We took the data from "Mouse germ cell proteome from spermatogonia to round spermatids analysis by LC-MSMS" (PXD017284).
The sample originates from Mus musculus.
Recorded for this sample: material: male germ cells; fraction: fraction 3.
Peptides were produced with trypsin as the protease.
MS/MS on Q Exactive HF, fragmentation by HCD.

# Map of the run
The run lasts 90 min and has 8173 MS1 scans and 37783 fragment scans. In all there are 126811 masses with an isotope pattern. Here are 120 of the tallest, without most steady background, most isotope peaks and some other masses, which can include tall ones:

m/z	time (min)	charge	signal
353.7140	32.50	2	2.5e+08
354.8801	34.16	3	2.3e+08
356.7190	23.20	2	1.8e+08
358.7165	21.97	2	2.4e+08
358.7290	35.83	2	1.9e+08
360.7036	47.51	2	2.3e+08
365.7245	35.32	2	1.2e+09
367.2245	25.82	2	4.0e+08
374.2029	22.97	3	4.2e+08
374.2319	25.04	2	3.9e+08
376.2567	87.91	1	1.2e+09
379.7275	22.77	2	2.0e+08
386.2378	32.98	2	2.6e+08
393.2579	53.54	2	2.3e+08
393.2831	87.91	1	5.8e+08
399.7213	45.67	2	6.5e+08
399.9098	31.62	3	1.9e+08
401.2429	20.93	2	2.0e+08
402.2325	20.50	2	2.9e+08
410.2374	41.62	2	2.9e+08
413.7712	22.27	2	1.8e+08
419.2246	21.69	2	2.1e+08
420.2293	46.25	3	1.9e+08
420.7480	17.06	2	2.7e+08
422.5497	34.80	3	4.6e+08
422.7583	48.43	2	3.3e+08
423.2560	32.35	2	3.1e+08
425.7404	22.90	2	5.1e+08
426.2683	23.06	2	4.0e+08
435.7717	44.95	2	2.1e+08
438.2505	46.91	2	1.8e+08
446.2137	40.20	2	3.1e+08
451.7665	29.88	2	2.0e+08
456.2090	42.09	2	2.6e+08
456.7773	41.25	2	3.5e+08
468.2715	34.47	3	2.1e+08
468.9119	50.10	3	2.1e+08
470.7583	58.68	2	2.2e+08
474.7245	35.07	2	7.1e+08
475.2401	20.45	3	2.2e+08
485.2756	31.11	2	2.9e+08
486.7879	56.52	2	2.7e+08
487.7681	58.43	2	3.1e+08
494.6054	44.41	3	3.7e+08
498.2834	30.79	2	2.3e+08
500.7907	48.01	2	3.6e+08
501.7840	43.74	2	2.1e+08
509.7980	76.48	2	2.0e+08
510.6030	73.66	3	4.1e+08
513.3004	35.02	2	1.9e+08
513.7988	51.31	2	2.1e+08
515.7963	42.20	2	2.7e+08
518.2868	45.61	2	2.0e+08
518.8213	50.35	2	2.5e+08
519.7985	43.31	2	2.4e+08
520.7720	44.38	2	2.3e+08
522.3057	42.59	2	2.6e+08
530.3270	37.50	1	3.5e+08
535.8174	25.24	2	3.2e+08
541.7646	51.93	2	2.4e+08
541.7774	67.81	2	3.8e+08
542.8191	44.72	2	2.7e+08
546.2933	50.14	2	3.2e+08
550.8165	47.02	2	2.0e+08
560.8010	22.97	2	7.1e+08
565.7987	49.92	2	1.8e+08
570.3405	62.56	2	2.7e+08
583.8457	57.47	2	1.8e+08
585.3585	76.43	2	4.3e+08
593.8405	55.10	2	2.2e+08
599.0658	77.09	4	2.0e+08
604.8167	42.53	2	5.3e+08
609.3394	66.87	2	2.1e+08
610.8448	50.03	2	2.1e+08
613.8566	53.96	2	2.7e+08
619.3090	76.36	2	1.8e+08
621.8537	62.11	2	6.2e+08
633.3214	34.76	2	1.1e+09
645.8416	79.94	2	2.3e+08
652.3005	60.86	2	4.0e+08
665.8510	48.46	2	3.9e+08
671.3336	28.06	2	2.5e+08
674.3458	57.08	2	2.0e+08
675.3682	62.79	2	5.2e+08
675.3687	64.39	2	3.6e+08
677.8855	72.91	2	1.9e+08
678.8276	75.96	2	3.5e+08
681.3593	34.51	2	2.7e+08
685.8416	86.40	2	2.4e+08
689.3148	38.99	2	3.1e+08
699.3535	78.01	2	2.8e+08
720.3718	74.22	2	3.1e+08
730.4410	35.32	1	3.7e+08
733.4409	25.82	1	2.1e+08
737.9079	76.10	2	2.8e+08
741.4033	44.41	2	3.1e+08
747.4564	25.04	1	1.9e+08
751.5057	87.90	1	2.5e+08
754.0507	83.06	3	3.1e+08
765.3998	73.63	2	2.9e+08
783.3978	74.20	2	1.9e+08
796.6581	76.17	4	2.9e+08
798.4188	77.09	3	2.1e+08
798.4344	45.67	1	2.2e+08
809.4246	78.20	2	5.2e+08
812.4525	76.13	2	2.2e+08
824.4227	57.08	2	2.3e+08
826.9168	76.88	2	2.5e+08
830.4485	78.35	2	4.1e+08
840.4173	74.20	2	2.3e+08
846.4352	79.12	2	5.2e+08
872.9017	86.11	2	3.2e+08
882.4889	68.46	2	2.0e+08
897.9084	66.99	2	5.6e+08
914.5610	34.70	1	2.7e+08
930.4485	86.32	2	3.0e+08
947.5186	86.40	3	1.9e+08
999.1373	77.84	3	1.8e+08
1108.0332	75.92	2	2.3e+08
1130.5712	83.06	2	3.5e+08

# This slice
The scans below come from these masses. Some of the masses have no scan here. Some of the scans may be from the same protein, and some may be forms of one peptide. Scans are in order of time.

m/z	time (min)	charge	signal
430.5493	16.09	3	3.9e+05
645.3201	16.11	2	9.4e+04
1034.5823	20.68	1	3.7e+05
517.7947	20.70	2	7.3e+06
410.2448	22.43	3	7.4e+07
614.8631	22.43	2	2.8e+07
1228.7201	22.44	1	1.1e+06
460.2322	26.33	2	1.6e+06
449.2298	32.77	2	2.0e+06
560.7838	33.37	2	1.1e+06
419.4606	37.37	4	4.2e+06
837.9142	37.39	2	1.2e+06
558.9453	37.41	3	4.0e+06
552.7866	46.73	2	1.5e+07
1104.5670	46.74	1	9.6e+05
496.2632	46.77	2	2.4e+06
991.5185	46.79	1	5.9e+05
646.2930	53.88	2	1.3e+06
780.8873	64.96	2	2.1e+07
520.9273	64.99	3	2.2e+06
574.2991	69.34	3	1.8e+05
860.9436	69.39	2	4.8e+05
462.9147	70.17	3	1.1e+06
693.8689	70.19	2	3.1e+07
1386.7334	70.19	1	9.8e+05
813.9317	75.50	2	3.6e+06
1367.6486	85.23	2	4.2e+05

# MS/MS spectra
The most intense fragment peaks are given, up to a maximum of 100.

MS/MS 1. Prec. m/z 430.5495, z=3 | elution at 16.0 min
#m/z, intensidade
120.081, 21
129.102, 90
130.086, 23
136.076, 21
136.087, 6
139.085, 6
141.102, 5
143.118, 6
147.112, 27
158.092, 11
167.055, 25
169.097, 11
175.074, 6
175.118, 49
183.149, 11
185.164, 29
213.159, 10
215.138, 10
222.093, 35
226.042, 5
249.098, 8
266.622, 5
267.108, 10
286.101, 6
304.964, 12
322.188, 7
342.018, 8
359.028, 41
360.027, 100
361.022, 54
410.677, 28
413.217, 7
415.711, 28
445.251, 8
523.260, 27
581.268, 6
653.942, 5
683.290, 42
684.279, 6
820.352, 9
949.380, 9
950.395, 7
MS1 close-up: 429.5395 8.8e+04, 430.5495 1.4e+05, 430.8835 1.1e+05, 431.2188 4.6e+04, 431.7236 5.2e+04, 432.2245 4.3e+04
Labelled peaks: [(120.081, "imm(F)"), (158.092, "y1-17"), (175.118, "y1"), (322.188, "y2"), (410.677, "y6^2+"), (523.260, "y4"), (581.268, "y9^2+"), (683.290, "y5"), (820.352, "y6"), (949.380, "y7")]
Leading candidate: KVIEHC[Carbamidomethyl]SNFR
Est. probability: 0.99
Competing matches: nothing close
Source protein: Protein zer-1 homolog (Zer1, Q80ZJ6)

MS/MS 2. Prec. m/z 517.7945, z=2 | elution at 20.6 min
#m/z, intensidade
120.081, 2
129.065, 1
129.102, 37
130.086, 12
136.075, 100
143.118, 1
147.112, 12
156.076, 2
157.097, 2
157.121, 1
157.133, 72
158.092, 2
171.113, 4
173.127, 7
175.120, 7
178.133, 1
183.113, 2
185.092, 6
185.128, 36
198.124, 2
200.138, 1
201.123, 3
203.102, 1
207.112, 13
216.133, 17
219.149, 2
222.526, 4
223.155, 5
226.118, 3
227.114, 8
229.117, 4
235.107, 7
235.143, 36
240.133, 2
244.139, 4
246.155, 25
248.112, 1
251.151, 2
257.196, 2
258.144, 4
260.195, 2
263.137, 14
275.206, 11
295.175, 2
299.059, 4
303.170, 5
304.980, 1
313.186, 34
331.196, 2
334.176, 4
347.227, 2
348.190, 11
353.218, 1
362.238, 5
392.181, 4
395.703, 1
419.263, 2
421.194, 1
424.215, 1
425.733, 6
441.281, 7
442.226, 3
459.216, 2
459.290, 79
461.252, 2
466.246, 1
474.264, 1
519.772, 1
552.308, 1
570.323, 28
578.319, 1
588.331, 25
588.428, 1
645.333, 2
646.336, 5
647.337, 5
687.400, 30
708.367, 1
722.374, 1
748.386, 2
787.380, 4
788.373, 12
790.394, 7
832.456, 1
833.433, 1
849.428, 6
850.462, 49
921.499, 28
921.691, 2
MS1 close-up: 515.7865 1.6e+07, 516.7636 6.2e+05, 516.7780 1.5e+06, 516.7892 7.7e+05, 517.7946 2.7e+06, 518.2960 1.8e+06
Labelled peaks: [(129.102, "y1-18"), (130.086, "y1-17"), (136.075, "imm(Y)"), (147.112, "y1"), (157.097, "internal PS-28"), (157.133, "a2"), (185.092, "internal PS"), (185.128, "b2"), (198.124, "internal SK-18"), (201.123, "internal VE-28"), (207.112, "internal AY-28"), (216.133, "internal SK"), (229.117, "internal VE"), (235.107, "internal AY"), (235.143, "internal YV-28"), (257.196, "y2-18"), (263.137, "internal YV"), (275.206, "y2"), (295.175, "internal PSK-18"), (313.186, "internal PSK"), (334.176, "internal AYV"), (348.190, "b3"), (362.238, "y3"), (392.181, "internal YVE"), (425.733, "y7^2+"), (441.281, "y4-18"), (442.226, "internal EPSK"), (459.290, "y4"), (461.252, "y8^2+"), (570.323, "y5-18"), (588.331, "y5"), (687.400, "y6"), (832.456, "y7-18"), (833.433, "y7-17"), (850.462, "y7"), (921.499, "y8")]
Leading candidate: LAYVEPSKK
Est. probability: 0.99
Competing matches: nothing close
Source protein: RING finger protein 17 (Rnf17, Q99MV7)

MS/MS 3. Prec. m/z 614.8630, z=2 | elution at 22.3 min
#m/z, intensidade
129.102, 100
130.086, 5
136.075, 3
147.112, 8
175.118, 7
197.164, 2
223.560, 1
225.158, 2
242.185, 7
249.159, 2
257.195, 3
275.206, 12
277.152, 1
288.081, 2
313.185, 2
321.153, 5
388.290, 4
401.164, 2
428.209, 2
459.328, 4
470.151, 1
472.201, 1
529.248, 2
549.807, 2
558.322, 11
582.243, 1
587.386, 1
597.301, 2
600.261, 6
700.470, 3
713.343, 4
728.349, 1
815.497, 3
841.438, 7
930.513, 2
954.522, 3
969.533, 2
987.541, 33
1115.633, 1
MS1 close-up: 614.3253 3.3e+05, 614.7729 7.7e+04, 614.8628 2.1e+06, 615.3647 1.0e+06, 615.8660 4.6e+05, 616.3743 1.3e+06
Labelled peaks: [(129.102, "y1-18"), (130.086, "y1-17"), (147.112, "y1"), (225.158, "b2-17"), (242.185, "b2"), (257.195, "y2-18"), (275.206, "y2"), (288.081, "internal GDD"), (313.185, "internal LQA"), (388.290, "y3"), (401.164, "internal GDDL"), (428.209, "internal DLQA"), (459.328, "y4"), (472.201, "internal DDLQ"), (549.807, "y10-17^2+"), (558.322, "y10^2+"), (587.386, "y5"), (700.470, "y6"), (815.497, "y7"), (841.438, "b8"), (930.513, "y8"), (954.522, "b9"), (969.533, "y9-18"), (987.541, "y9"), (1115.633, "y10")]
Leading candidate: LKGDDLQAIKK
Est. probability: 0.99
Competing matches: nothing close
Source protein: Heterogeneous nuclear ribonucleoproteins C1/C2 (Hnrnpc, Q9Z204)

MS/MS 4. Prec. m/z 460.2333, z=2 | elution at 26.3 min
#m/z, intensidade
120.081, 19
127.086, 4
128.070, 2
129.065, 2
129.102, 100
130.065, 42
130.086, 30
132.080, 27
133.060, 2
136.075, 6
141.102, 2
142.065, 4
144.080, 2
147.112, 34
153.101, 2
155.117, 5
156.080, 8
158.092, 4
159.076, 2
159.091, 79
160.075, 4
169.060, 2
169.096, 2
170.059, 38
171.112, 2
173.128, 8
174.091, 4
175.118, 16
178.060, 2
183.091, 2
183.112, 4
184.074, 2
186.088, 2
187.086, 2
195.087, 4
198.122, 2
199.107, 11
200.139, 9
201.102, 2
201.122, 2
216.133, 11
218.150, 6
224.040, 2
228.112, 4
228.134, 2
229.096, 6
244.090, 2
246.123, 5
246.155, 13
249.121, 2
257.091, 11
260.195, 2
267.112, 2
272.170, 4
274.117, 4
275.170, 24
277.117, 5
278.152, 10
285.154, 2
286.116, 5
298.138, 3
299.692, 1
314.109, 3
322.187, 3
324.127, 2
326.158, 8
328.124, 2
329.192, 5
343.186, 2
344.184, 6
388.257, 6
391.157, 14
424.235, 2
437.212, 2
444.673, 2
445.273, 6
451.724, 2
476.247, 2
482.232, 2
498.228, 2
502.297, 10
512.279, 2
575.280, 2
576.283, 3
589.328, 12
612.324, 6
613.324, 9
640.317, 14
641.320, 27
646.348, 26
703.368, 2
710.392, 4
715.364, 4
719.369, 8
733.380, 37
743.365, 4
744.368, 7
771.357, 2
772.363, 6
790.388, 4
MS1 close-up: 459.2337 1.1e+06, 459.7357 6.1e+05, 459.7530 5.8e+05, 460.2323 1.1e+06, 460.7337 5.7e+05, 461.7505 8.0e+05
Labelled peaks: [(129.102, "y1-18"), (130.086, "y1-17"), (147.112, "y1"), (159.091, "imm(W)"), (200.139, "y2-18"), (201.122, "y2-17"), (218.150, "y2"), (228.134, "internal GGL"), (246.123, "a2"), (274.117, "b2"), (275.170, "y3"), (285.154, "internal GGLG"), (388.257, "y4"), (445.273, "y5"), (451.724, "p-17^2+"), (502.297, "y6"), (589.328, "y7"), (646.348, "y8"), (715.364, "y9-18"), (733.380, "y9")]
Leading candidate: WSGSGGLGAK
Est. probability: 0.99
Competing matches: nothing close
Source protein: Calcium homeostasis endoplasmic reticulum protein (Cherp, Q8CGZ0)

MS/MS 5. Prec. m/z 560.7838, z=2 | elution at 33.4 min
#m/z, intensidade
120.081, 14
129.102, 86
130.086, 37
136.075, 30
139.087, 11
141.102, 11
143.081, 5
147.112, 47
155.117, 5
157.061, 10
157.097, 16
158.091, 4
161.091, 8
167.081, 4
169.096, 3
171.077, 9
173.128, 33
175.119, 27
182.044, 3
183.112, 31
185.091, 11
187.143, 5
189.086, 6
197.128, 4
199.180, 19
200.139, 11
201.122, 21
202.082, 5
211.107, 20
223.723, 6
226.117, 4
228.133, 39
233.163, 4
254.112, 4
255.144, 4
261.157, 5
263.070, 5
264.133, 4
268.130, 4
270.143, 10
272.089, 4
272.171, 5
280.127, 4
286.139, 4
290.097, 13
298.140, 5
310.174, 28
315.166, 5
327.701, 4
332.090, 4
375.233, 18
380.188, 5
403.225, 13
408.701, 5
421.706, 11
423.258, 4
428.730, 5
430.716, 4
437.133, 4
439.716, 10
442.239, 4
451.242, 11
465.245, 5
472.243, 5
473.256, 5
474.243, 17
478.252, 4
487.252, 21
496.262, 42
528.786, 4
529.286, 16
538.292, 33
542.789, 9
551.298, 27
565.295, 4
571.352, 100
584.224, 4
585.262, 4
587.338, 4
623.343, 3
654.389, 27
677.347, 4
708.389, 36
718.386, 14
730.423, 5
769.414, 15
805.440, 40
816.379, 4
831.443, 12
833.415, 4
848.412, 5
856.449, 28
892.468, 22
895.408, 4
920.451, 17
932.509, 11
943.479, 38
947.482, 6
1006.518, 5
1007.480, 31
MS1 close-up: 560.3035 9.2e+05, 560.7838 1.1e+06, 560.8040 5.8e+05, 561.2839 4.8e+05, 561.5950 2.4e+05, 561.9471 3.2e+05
Labelled peaks: [(158.091, "y1-17"), (173.128, "a2"), (175.119, "y1"), (183.112, "b2-18"), (201.122, "b2"), (270.143, "b3-18"), (272.089, "internal SSD-18"), (290.097, "internal SSD"), (375.233, "y3"), (408.701, "y7-17^2+"), (437.133, "internal SSDM[Oxidation]"), (528.786, "p-64^2+"), (571.352, "y5"), (654.389, "y6-64"), (718.386, "y6"), (769.414, "y7-64"), (816.379, "y7-17"), (833.415, "y7"), (856.449, "y8-64"), (920.451, "y8"), (943.479, "y9-64"), (1007.480, "y9")]
Leading candidate: ISSDM[Oxidation]PVSLR
Est. probability: 0.99
Competing matches: nothing close
Source protein: RING finger protein 17 (Rnf17, Q99MV7)

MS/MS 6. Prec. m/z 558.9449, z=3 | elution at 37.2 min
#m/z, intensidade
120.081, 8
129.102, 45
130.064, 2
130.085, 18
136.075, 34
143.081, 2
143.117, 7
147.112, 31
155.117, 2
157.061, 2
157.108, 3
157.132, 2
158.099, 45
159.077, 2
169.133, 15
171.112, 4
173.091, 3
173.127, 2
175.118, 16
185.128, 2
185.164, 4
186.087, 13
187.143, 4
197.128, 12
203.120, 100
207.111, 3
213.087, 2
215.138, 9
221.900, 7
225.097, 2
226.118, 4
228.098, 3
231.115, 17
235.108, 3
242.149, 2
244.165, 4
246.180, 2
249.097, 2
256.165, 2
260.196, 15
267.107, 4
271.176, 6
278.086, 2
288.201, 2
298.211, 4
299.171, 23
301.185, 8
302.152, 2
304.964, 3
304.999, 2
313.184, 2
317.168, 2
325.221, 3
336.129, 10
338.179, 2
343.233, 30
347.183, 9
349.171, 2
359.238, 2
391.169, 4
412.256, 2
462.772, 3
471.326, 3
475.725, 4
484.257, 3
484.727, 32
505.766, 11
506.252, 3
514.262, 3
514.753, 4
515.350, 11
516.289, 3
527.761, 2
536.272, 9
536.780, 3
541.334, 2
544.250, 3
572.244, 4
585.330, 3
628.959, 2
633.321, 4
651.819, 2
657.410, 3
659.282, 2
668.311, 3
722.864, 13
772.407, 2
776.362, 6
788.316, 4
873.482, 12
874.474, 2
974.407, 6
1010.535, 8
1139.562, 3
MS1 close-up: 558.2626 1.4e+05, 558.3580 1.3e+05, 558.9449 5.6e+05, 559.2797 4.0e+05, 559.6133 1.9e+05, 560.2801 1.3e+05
Labelled peaks: [(129.102, "y1-18"), (130.085, "y1-17"), (136.075, "imm(Y)"), (147.112, "y1"), (203.120, "a2"), (231.115, "b2"), (242.149, "internal VAA"), (246.180, "y2"), (302.152, "b3"), (325.221, "y3-18"), (343.233, "y3"), (471.326, "y4"), (505.766, "y8^2+"), (651.819, "y10^2+"), (657.410, "y5"), (722.864, "y12^2+"), (772.407, "y13^2+"), (873.482, "y7"), (1010.535, "y8")]
Leading candidate: MVAAYEHSEWKPVK
Est. probability: 0.99
Competing matches: nothing close
Source protein: RING finger protein 17 (Rnf17, Q99MV7)

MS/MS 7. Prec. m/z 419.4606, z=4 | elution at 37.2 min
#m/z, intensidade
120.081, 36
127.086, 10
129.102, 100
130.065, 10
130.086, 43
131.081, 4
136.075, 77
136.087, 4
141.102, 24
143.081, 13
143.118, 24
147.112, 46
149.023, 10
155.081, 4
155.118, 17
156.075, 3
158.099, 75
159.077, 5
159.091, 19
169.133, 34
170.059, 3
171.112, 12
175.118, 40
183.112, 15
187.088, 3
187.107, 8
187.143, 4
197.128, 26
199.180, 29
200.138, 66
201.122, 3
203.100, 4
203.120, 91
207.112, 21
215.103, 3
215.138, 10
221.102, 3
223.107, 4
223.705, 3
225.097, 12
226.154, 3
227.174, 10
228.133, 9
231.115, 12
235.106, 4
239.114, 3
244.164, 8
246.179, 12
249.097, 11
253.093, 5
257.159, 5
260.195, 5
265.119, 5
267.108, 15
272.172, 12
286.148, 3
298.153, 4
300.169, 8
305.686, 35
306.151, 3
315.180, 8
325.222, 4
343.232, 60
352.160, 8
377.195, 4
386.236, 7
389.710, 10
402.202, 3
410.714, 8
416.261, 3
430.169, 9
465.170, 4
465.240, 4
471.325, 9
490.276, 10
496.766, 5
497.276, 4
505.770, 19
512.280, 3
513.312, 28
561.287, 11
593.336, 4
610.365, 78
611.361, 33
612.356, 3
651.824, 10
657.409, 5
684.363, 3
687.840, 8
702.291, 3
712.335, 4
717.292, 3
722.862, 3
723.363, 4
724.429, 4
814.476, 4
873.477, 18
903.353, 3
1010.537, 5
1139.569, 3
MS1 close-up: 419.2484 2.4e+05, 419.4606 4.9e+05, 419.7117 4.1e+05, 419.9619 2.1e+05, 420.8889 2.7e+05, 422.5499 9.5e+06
Same neutral mass as scan 6, at another charge and at about the same time. Shared peaks include that scan's y3, y4, y5, y7, y8, y8^2+, y10^2+ and y12^2+.
Labelled peaks: [(129.102, "y1-18"), (130.086, "y1-17"), (136.075, "imm(Y)"), (147.112, "y1"), (159.091, "imm(W)"), (203.120, "a2"), (231.115, "b2"), (246.179, "y2"), (325.222, "y3-18"), (343.232, "y3"), (430.169, "internal YEH"), (471.325, "y4"), (496.766, "y8-18^2+"), (505.770, "y8^2+"), (561.287, "y9-18^2+"), (651.824, "y10^2+"), (657.409, "y5"), (722.862, "y12^2+"), (723.363, "y12^2+ 13C"), (873.477, "y7"), (1010.537, "y8"), (1139.569, "y9")]
Leading candidate: MVAAYEHSEWKPVK
Est. probability: 0.99
Competing matches: nothing close
Source protein: RING finger protein 17 (Rnf17, Q99MV7)

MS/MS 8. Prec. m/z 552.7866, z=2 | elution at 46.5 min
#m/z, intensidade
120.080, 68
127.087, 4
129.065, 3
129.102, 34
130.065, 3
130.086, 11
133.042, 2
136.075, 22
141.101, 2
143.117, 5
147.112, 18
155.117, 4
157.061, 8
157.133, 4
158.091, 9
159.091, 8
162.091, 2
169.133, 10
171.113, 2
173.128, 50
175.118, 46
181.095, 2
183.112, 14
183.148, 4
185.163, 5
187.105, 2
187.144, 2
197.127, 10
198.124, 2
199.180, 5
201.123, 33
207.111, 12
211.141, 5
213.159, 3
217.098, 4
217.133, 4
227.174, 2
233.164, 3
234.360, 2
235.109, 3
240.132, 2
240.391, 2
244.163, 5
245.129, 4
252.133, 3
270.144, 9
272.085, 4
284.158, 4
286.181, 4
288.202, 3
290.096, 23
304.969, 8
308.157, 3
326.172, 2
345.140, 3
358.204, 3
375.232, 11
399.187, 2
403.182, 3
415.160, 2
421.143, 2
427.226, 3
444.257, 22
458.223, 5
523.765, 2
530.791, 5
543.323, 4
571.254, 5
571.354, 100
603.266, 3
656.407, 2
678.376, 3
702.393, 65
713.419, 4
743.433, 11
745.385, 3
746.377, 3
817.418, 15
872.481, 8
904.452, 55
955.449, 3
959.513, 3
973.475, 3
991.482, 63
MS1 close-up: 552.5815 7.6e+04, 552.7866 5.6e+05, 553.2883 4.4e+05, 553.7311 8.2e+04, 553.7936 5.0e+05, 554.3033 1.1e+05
Compared with scan 5, this peptide measures about 15.99 Da lighter. The peaks in common include scan 5's b2, y1, y3 and y5. Shifted by that mass: that scan's y6 to 702.393, y7 to 817.418, y8 to 904.452, y9 to 991.482.
Labelled peaks: [(158.091, "y1-17"), (169.133, "internal PV-28"), (173.128, "a2"), (175.118, "y1"), (183.112, "b2-18"), (187.105, "internal VS"), (197.127, "internal PV"), (201.123, "b2"), (270.144, "b3-18"), (272.085, "internal SSD-18"), (284.158, "internal PVS"), (286.181, "y5^2+"), (288.202, "y2"), (290.096, "internal SSD"), (358.204, "y3-17"), (375.232, "y3"), (403.182, "b4"), (571.354, "y5"), (702.393, "y6"), (817.418, "y7"), (904.452, "y8"), (973.475, "y9-18"), (991.482, "y9")]
Leading candidate: ISSDMPVSLR
Est. probability: 0.99
Competing matches: nothing close
Source protein: RING finger protein 17 (Rnf17, Q99MV7)

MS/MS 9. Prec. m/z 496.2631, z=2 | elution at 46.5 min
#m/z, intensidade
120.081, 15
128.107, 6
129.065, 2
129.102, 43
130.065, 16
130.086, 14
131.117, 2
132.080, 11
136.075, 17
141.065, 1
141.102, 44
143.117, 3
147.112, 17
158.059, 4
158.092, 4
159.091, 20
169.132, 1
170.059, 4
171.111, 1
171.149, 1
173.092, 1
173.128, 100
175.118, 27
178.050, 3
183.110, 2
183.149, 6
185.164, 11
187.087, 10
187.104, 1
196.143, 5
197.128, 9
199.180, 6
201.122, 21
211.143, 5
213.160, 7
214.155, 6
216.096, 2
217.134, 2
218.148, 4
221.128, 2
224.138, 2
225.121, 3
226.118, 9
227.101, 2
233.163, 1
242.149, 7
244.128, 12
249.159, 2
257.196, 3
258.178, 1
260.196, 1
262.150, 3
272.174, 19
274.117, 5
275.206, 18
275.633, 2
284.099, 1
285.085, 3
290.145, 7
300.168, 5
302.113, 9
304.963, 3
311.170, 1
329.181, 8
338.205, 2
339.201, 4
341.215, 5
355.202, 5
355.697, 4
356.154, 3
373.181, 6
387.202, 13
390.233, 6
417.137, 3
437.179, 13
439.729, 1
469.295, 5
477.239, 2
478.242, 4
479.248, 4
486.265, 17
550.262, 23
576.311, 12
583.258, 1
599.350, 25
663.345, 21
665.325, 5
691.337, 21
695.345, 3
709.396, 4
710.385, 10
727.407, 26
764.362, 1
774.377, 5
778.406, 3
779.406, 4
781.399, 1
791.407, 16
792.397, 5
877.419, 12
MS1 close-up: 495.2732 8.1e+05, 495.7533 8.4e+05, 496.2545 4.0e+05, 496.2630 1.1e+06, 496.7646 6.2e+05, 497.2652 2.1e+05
Labelled peaks: [(158.092, "y1-17"), (173.128, "a2"), (175.118, "y1"), (183.110, "b2-18"), (201.122, "b2"), (275.633, "y4^2+"), (290.145, "y2"), (311.170, "b3-18"), (329.181, "b3"), (373.181, "y3-64"), (387.202, "y6-18^2+"), (437.179, "y3"), (486.265, "y4-64"), (550.262, "y4"), (599.350, "y5-64"), (663.345, "y5"), (727.407, "y6-64"), (774.377, "y6-17"), (791.407, "y6")]
Leading candidate: SLQLLM[Oxidation]DR
Est. probability: 0.99
Competing matches: nothing close
Source protein: Eukaryotic translation initiation factor 3 subunit H (Eif3h, Q91WK2)
Probably co-isolated: LWDWDKK (2+), giving y1 147.112, y2 275.206, b2 300.168, y3 390.233, y4 576.311, y5 691.337, y6 877.419

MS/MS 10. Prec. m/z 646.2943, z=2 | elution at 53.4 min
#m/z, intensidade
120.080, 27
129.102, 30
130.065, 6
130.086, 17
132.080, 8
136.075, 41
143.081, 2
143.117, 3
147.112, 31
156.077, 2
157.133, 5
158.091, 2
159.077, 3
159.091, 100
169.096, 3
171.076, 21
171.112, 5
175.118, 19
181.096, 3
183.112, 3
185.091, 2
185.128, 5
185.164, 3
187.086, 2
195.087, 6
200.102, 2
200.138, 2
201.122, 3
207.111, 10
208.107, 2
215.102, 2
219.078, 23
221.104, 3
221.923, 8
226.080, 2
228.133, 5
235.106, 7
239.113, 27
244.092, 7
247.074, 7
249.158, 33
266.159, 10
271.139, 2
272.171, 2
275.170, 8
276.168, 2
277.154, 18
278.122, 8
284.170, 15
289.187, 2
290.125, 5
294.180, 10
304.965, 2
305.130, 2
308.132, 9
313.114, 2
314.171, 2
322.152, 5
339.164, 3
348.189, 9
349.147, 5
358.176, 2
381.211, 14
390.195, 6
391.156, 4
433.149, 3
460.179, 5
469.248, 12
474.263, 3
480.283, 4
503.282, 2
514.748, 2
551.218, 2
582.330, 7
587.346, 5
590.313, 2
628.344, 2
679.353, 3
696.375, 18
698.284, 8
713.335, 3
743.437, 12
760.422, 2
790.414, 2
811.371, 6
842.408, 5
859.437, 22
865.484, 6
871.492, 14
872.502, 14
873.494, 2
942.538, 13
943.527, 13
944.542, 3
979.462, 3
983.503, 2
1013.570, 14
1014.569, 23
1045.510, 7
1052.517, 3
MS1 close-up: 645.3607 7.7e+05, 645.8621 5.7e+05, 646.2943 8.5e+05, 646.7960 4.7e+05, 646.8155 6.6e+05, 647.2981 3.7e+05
Labelled peaks: [(129.102, "y1-18"), (130.086, "y1-17"), (136.075, "imm(Y)"), (147.112, "y1"), (159.091, "imm(W)"), (219.078, "a2"), (247.074, "b2"), (266.159, "y2-18"), (284.170, "y2"), (433.149, "b3"), (469.248, "y4"), (514.748, "y8-17^2+"), (582.330, "y5"), (679.353, "y6-17"), (696.375, "y6"), (842.408, "y7-17"), (859.437, "y7"), (1045.510, "y8")]
Leading candidate: DMWYNLGQHK
Est. probability: 0.99
Competing matches: nothing close
Source protein: Dedicator of cytokinesis protein 1 (Dock1, Q8BUR4)

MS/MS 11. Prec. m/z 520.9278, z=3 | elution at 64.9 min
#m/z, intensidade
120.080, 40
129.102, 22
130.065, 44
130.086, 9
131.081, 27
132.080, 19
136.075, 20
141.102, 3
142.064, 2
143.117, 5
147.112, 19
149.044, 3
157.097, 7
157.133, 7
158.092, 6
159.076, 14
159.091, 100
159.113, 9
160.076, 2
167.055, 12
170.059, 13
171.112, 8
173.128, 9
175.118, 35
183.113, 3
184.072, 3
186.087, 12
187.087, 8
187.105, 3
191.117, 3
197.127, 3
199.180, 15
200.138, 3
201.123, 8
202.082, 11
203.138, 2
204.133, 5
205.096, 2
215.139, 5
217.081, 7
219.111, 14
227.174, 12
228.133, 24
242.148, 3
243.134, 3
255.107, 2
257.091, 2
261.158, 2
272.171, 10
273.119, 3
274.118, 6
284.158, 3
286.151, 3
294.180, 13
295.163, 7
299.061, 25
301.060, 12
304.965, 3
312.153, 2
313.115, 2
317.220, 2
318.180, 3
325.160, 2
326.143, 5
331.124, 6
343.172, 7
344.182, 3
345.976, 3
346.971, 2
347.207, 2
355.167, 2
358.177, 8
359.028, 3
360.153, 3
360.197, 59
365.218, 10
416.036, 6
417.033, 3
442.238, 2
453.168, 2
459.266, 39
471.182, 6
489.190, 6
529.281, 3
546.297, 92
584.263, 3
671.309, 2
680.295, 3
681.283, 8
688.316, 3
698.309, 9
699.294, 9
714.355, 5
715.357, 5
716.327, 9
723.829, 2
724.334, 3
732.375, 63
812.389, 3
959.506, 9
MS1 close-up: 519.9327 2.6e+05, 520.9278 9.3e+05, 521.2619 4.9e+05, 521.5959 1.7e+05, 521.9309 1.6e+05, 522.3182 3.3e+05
Labelled peaks: [(129.102, "internal VG-28"), (131.081, "a2"), (143.117, "internal LG-28"), (157.097, "internal VG"), (158.092, "y1-17"), (159.076, "b2"), (159.091, "imm(W)"), (159.113, "internal SV-28"), (171.112, "internal LG"), (175.118, "y1"), (184.072, "internal NS-18"), (186.087, "internal AN"), (187.105, "internal SV"), (202.082, "internal NS"), (215.139, "internal EL-28"), (217.081, "internal SE"), (228.133, "internal LGG"), (243.134, "internal EL"), (255.107, "b3-18"), (273.119, "b3"), (274.118, "internal WS"), (286.151, "y2-17"), (313.115, "internal NSE-18"), (331.124, "internal NSE"), (343.172, "y3-17"), (358.177, "y6-17^2+"), (360.153, "b4"), (360.197, "y3"), (442.238, "y4-17"), (459.266, "y4"), (471.182, "b5-18"), (489.190, "b5"), (546.297, "y5"), (584.263, "b6-18"), (698.309, "b8-18"), (699.294, "b8-17"), (714.355, "y6-18"), (715.357, "y6-17"), (716.327, "b8"), (732.375, "y6"), (812.389, "b9-17"), (959.506, "y9")]
Leading candidate: SANSELGGIWSVGQR
Est. probability: 0.99
Competing matches: nothing close
Source protein: COP9 signalosome complex subunit 8 (Cops8, Q8VBV7)

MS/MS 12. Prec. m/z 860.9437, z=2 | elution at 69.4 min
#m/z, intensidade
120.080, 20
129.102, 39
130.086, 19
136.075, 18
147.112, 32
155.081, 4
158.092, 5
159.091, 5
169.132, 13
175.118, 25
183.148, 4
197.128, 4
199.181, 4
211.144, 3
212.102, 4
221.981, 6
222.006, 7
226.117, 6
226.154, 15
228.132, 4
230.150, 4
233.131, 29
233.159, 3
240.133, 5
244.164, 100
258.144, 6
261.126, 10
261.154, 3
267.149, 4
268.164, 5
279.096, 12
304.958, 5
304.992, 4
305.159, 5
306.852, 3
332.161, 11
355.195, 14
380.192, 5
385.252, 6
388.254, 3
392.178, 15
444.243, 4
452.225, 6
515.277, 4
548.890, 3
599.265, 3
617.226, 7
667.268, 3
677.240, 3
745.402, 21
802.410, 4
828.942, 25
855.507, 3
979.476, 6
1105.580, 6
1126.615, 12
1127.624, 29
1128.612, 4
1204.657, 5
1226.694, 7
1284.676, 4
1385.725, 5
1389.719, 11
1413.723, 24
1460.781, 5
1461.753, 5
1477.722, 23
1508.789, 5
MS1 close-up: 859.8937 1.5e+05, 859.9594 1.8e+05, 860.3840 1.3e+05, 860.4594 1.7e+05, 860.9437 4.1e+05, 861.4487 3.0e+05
Labelled peaks: [(129.102, "y1-18"), (130.086, "y1-17"), (147.112, "y1"), (197.128, "b2-64"), (226.154, "y2-18"), (233.131, "a2"), (244.164, "y2"), (261.126, "b2"), (268.164, "b3-64"), (332.161, "b3"), (355.195, "y3-18"), (444.243, "y4"), (515.277, "y5"), (828.942, "p-64^2+"), (979.476, "b9"), (1105.580, "y10"), (1204.657, "y11"), (1389.719, "y13"), (1413.723, "b14-64"), (1460.781, "y14"), (1477.722, "b14")]
Leading candidate: M[Oxidation]IAGQVLDINLAAEPK plus a sodium ion in place of a proton (+21.982 Da), site not determined
Est. probability: 0.90
Competing matches: nothing close
Source protein: Heterogeneous nuclear ribonucleoproteins C1/C2 (Hnrnpc, Q9Z204)

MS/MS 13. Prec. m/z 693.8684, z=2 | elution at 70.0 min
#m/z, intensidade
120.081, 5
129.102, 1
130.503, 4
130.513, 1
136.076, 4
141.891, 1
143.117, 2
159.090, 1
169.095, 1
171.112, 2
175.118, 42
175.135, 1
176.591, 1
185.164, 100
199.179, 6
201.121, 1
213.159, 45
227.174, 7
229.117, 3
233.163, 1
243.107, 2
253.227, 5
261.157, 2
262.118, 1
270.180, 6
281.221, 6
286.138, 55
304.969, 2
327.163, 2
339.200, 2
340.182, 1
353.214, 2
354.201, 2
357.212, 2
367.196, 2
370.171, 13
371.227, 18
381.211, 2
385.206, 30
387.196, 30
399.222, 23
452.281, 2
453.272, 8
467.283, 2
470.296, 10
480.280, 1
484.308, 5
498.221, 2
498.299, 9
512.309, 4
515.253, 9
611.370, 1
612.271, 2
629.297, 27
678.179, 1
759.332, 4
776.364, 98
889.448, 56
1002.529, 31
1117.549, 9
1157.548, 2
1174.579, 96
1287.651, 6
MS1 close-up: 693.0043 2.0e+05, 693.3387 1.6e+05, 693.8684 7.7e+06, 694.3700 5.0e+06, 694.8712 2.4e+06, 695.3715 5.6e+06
Labelled peaks: [(120.081, "imm(F)"), (143.117, "internal LG-28"), (171.112, "internal LG"), (175.118, "y1"), (185.164, "a2"), (199.179, "internal LI-28"), (201.121, "internal DL-28"), (213.159, "b2"), (227.174, "internal LI"), (229.117, "internal DL"), (233.163, "internal IF-28"), (243.107, "internal NQ"), (261.157, "internal IF"), (262.118, "internal FN"), (270.180, "b3"), (286.138, "internal LGD"), (357.212, "a4"), (367.196, "b4-18"), (370.171, "y3-17"), (385.206, "b4"), (387.196, "y3"), (399.222, "internal LGDL"), (480.280, "b5-18"), (515.253, "y4"), (611.370, "b6"), (612.271, "y5-17"), (629.297, "y5"), (759.332, "y6-17"), (776.364, "y6"), (889.448, "y7"), (1002.529, "y8"), (1117.549, "y9"), (1157.548, "y10-17"), (1174.579, "y10"), (1287.651, "y11")]
Leading candidate: VLGDLIFNQPDR
Est. probability: 0.99
Competing matches: nothing close
Source protein: Dephospho-CoA kinase domain-containing protein (Dcakd, Q8BHC4)

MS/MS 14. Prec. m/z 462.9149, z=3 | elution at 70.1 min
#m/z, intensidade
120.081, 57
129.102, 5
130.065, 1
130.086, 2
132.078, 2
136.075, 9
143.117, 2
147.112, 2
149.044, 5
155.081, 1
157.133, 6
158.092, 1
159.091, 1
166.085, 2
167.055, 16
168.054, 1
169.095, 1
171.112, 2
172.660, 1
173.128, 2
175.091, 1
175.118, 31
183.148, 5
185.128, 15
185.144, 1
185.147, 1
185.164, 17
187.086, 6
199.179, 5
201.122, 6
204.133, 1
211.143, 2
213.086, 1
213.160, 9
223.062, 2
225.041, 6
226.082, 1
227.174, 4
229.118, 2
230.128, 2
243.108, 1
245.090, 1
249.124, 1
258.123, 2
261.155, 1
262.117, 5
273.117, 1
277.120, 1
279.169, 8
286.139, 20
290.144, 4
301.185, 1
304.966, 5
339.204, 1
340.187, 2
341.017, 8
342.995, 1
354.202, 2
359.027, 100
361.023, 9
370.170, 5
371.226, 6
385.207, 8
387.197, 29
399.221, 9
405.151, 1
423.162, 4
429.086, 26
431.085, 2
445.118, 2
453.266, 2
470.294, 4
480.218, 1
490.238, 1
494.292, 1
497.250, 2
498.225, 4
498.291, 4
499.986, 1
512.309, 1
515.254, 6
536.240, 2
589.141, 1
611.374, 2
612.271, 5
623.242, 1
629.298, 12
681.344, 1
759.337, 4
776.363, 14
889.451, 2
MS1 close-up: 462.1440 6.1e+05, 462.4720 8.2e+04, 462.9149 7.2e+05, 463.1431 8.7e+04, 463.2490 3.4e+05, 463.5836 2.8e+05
The same neutral mass as scan 13, at another charge and at about the same time. Shared peaks include that scan's b4, b6, y1, y3, y4, y5, y6 and y7.
Labelled peaks: [(120.081, "imm(F)"), (158.092, "y1-17"), (175.118, "y1"), (185.164, "a2"), (213.160, "b2"), (249.124, "y4-18^2+"), (273.117, "y2-17"), (286.139, "internal LGD"), (290.144, "y2"), (370.170, "y3-17"), (385.207, "b4"), (387.197, "y3"), (399.221, "internal LGDL"), (470.294, "a5"), (498.225, "y4-17"), (498.291, "b5"), (515.254, "y4"), (611.374, "b6"), (612.271, "y5-17"), (629.298, "y5"), (759.337, "y6-17"), (776.363, "y6"), (889.451, "y7")]
Leading candidate: VLGDLIFNQPDR
Est. probability: 0.99
Competing matches: nothing close
Source protein: Dephospho-CoA kinase domain-containing protein (Dcakd, Q8BHC4)

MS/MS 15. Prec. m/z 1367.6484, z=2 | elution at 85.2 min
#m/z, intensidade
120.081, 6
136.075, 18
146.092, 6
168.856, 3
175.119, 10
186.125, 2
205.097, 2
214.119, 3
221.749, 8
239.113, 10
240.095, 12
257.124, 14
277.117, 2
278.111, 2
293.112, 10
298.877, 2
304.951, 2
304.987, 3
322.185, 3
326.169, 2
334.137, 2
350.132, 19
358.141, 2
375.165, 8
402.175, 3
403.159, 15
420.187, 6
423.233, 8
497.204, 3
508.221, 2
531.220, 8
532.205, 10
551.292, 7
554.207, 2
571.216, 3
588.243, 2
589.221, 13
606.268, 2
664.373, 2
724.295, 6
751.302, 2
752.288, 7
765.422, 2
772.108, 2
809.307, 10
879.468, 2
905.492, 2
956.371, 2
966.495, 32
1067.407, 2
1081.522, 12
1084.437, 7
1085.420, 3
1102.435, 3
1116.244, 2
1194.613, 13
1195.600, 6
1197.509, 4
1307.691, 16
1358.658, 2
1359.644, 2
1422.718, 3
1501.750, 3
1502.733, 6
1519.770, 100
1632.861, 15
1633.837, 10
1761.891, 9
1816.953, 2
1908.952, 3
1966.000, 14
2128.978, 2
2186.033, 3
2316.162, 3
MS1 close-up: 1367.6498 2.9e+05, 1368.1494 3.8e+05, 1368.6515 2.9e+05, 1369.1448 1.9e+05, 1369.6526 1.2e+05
Labelled peaks: [(120.081, "imm(F)"), (136.075, "imm(Y)"), (175.119, "y1"), (205.097, "internal GF"), (239.113, "b2-18"), (240.095, "b2-17"), (257.124, "b2"), (277.117, "internal FE"), (278.111, "internal GYG"), (293.112, "internal YE"), (322.185, "y2"), (326.169, "internal IPD"), (334.137, "internal GFE"), (350.132, "internal YEG"), (402.175, "b3-18"), (403.159, "b3-17"), (420.187, "b3"), (423.233, "y3"), (497.204, "internal YGFE"), (531.220, "b4-18"), (532.205, "b4-17"), (551.292, "y4"), (588.243, "b5-18"), (589.221, "b5-17"), (664.373, "y5"), (751.302, "b6-18"), (752.288, "b6-17"), (765.422, "y6"), (809.307, "b7-17"), (879.468, "y7"), (956.371, "b8-17"), (966.495, "y8"), (1081.522, "y9"), (1084.437, "b9-18"), (1085.420, "b9-17"), (1102.435, "b9"), (1194.613, "y10"), (1197.509, "b10-18"), (1307.691, "y11"), (1358.658, "p-18^2+"), (1422.718, "y12"), (1501.750, "y13-18"), (1502.733, "y13-17"), (1519.770, "y13"), (1632.861, "y14"), (1761.891, "y15"), (1908.952, "y16"), (1966.000, "y17")]
Leading candidate: QQYEGYGFEIPDILDSNTLQTFR
Est. probability: 0.99
Competing matches: nothing close
Source protein: Translation machinery-associated protein 16 (Tma16, Q9CR02)

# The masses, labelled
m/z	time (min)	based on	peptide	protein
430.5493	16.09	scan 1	KVIEHC[Carbamidomethyl]SNFR	Zer1
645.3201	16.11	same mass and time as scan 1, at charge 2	KVIEHC[Carbamidomethyl]SNFR	Zer1
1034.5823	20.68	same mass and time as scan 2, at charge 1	LAYVEPSKK	Rnf17
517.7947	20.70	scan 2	LAYVEPSKK	Rnf17
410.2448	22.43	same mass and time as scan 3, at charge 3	LKGDDLQAIKK	Hnrnpc
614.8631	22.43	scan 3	LKGDDLQAIKK	Hnrnpc
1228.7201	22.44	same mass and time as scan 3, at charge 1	LKGDDLQAIKK	Hnrnpc
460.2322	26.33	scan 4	WSGSGGLGAK	Cherp
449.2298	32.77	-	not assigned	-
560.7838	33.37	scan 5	ISSDM[Oxidation]PVSLR	Rnf17
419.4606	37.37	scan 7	MVAAYEHSEWKPVK	Rnf17
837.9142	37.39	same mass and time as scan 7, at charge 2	MVAAYEHSEWKPVK	Rnf17
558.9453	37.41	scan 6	MVAAYEHSEWKPVK	Rnf17
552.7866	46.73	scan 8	ISSDMPVSLR	Rnf17
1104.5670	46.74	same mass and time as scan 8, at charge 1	ISSDMPVSLR	Rnf17
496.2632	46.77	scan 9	SLQLLM[Oxidation]DR	Eif3h
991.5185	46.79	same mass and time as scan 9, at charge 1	SLQLLM[Oxidation]DR	Eif3h
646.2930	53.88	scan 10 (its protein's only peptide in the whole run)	DMWYNLGQHK	Dock1 (rests on one peptide)
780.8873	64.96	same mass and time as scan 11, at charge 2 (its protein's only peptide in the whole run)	SANSELGGIWSVGQR	Cops8 (rests on one peptide)
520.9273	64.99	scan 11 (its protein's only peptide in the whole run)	SANSELGGIWSVGQR	Cops8 (rests on one peptide)
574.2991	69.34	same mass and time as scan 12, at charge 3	M[Oxidation]IAGQVLDINLAAEPK plus a sodium ion in place of a proton (+21.982 Da), site not determined	Hnrnpc
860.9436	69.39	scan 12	M[Oxidation]IAGQVLDINLAAEPK + a sodium ion in place of a proton (+21.982 Da) (site open)	Hnrnpc
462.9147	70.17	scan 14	VLGDLIFNQPDR	Dcakd
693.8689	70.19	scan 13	VLGDLIFNQPDR	Dcakd
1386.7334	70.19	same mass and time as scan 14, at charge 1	VLGDLIFNQPDR	Dcakd
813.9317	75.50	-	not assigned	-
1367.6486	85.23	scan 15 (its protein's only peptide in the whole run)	QQYEGYGFEIPDILDSNTLQTFR	Tma16 (rests on one peptide)

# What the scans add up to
- Scans 2, 5, 6, 7 and 8: 3 peptides of RING finger protein 17 (Rnf17, Q99MV7). These scans cover residues 656-665, 818-826 and 972-985 of its 1640 residues.
- Scans 3 and 12: 2 peptides of Heterogeneous nuclear ribonucleoproteins C1/C2 (Hnrnpc, Q9Z204). These scans cover residues 74-89 and 189-199 of its 313 residues.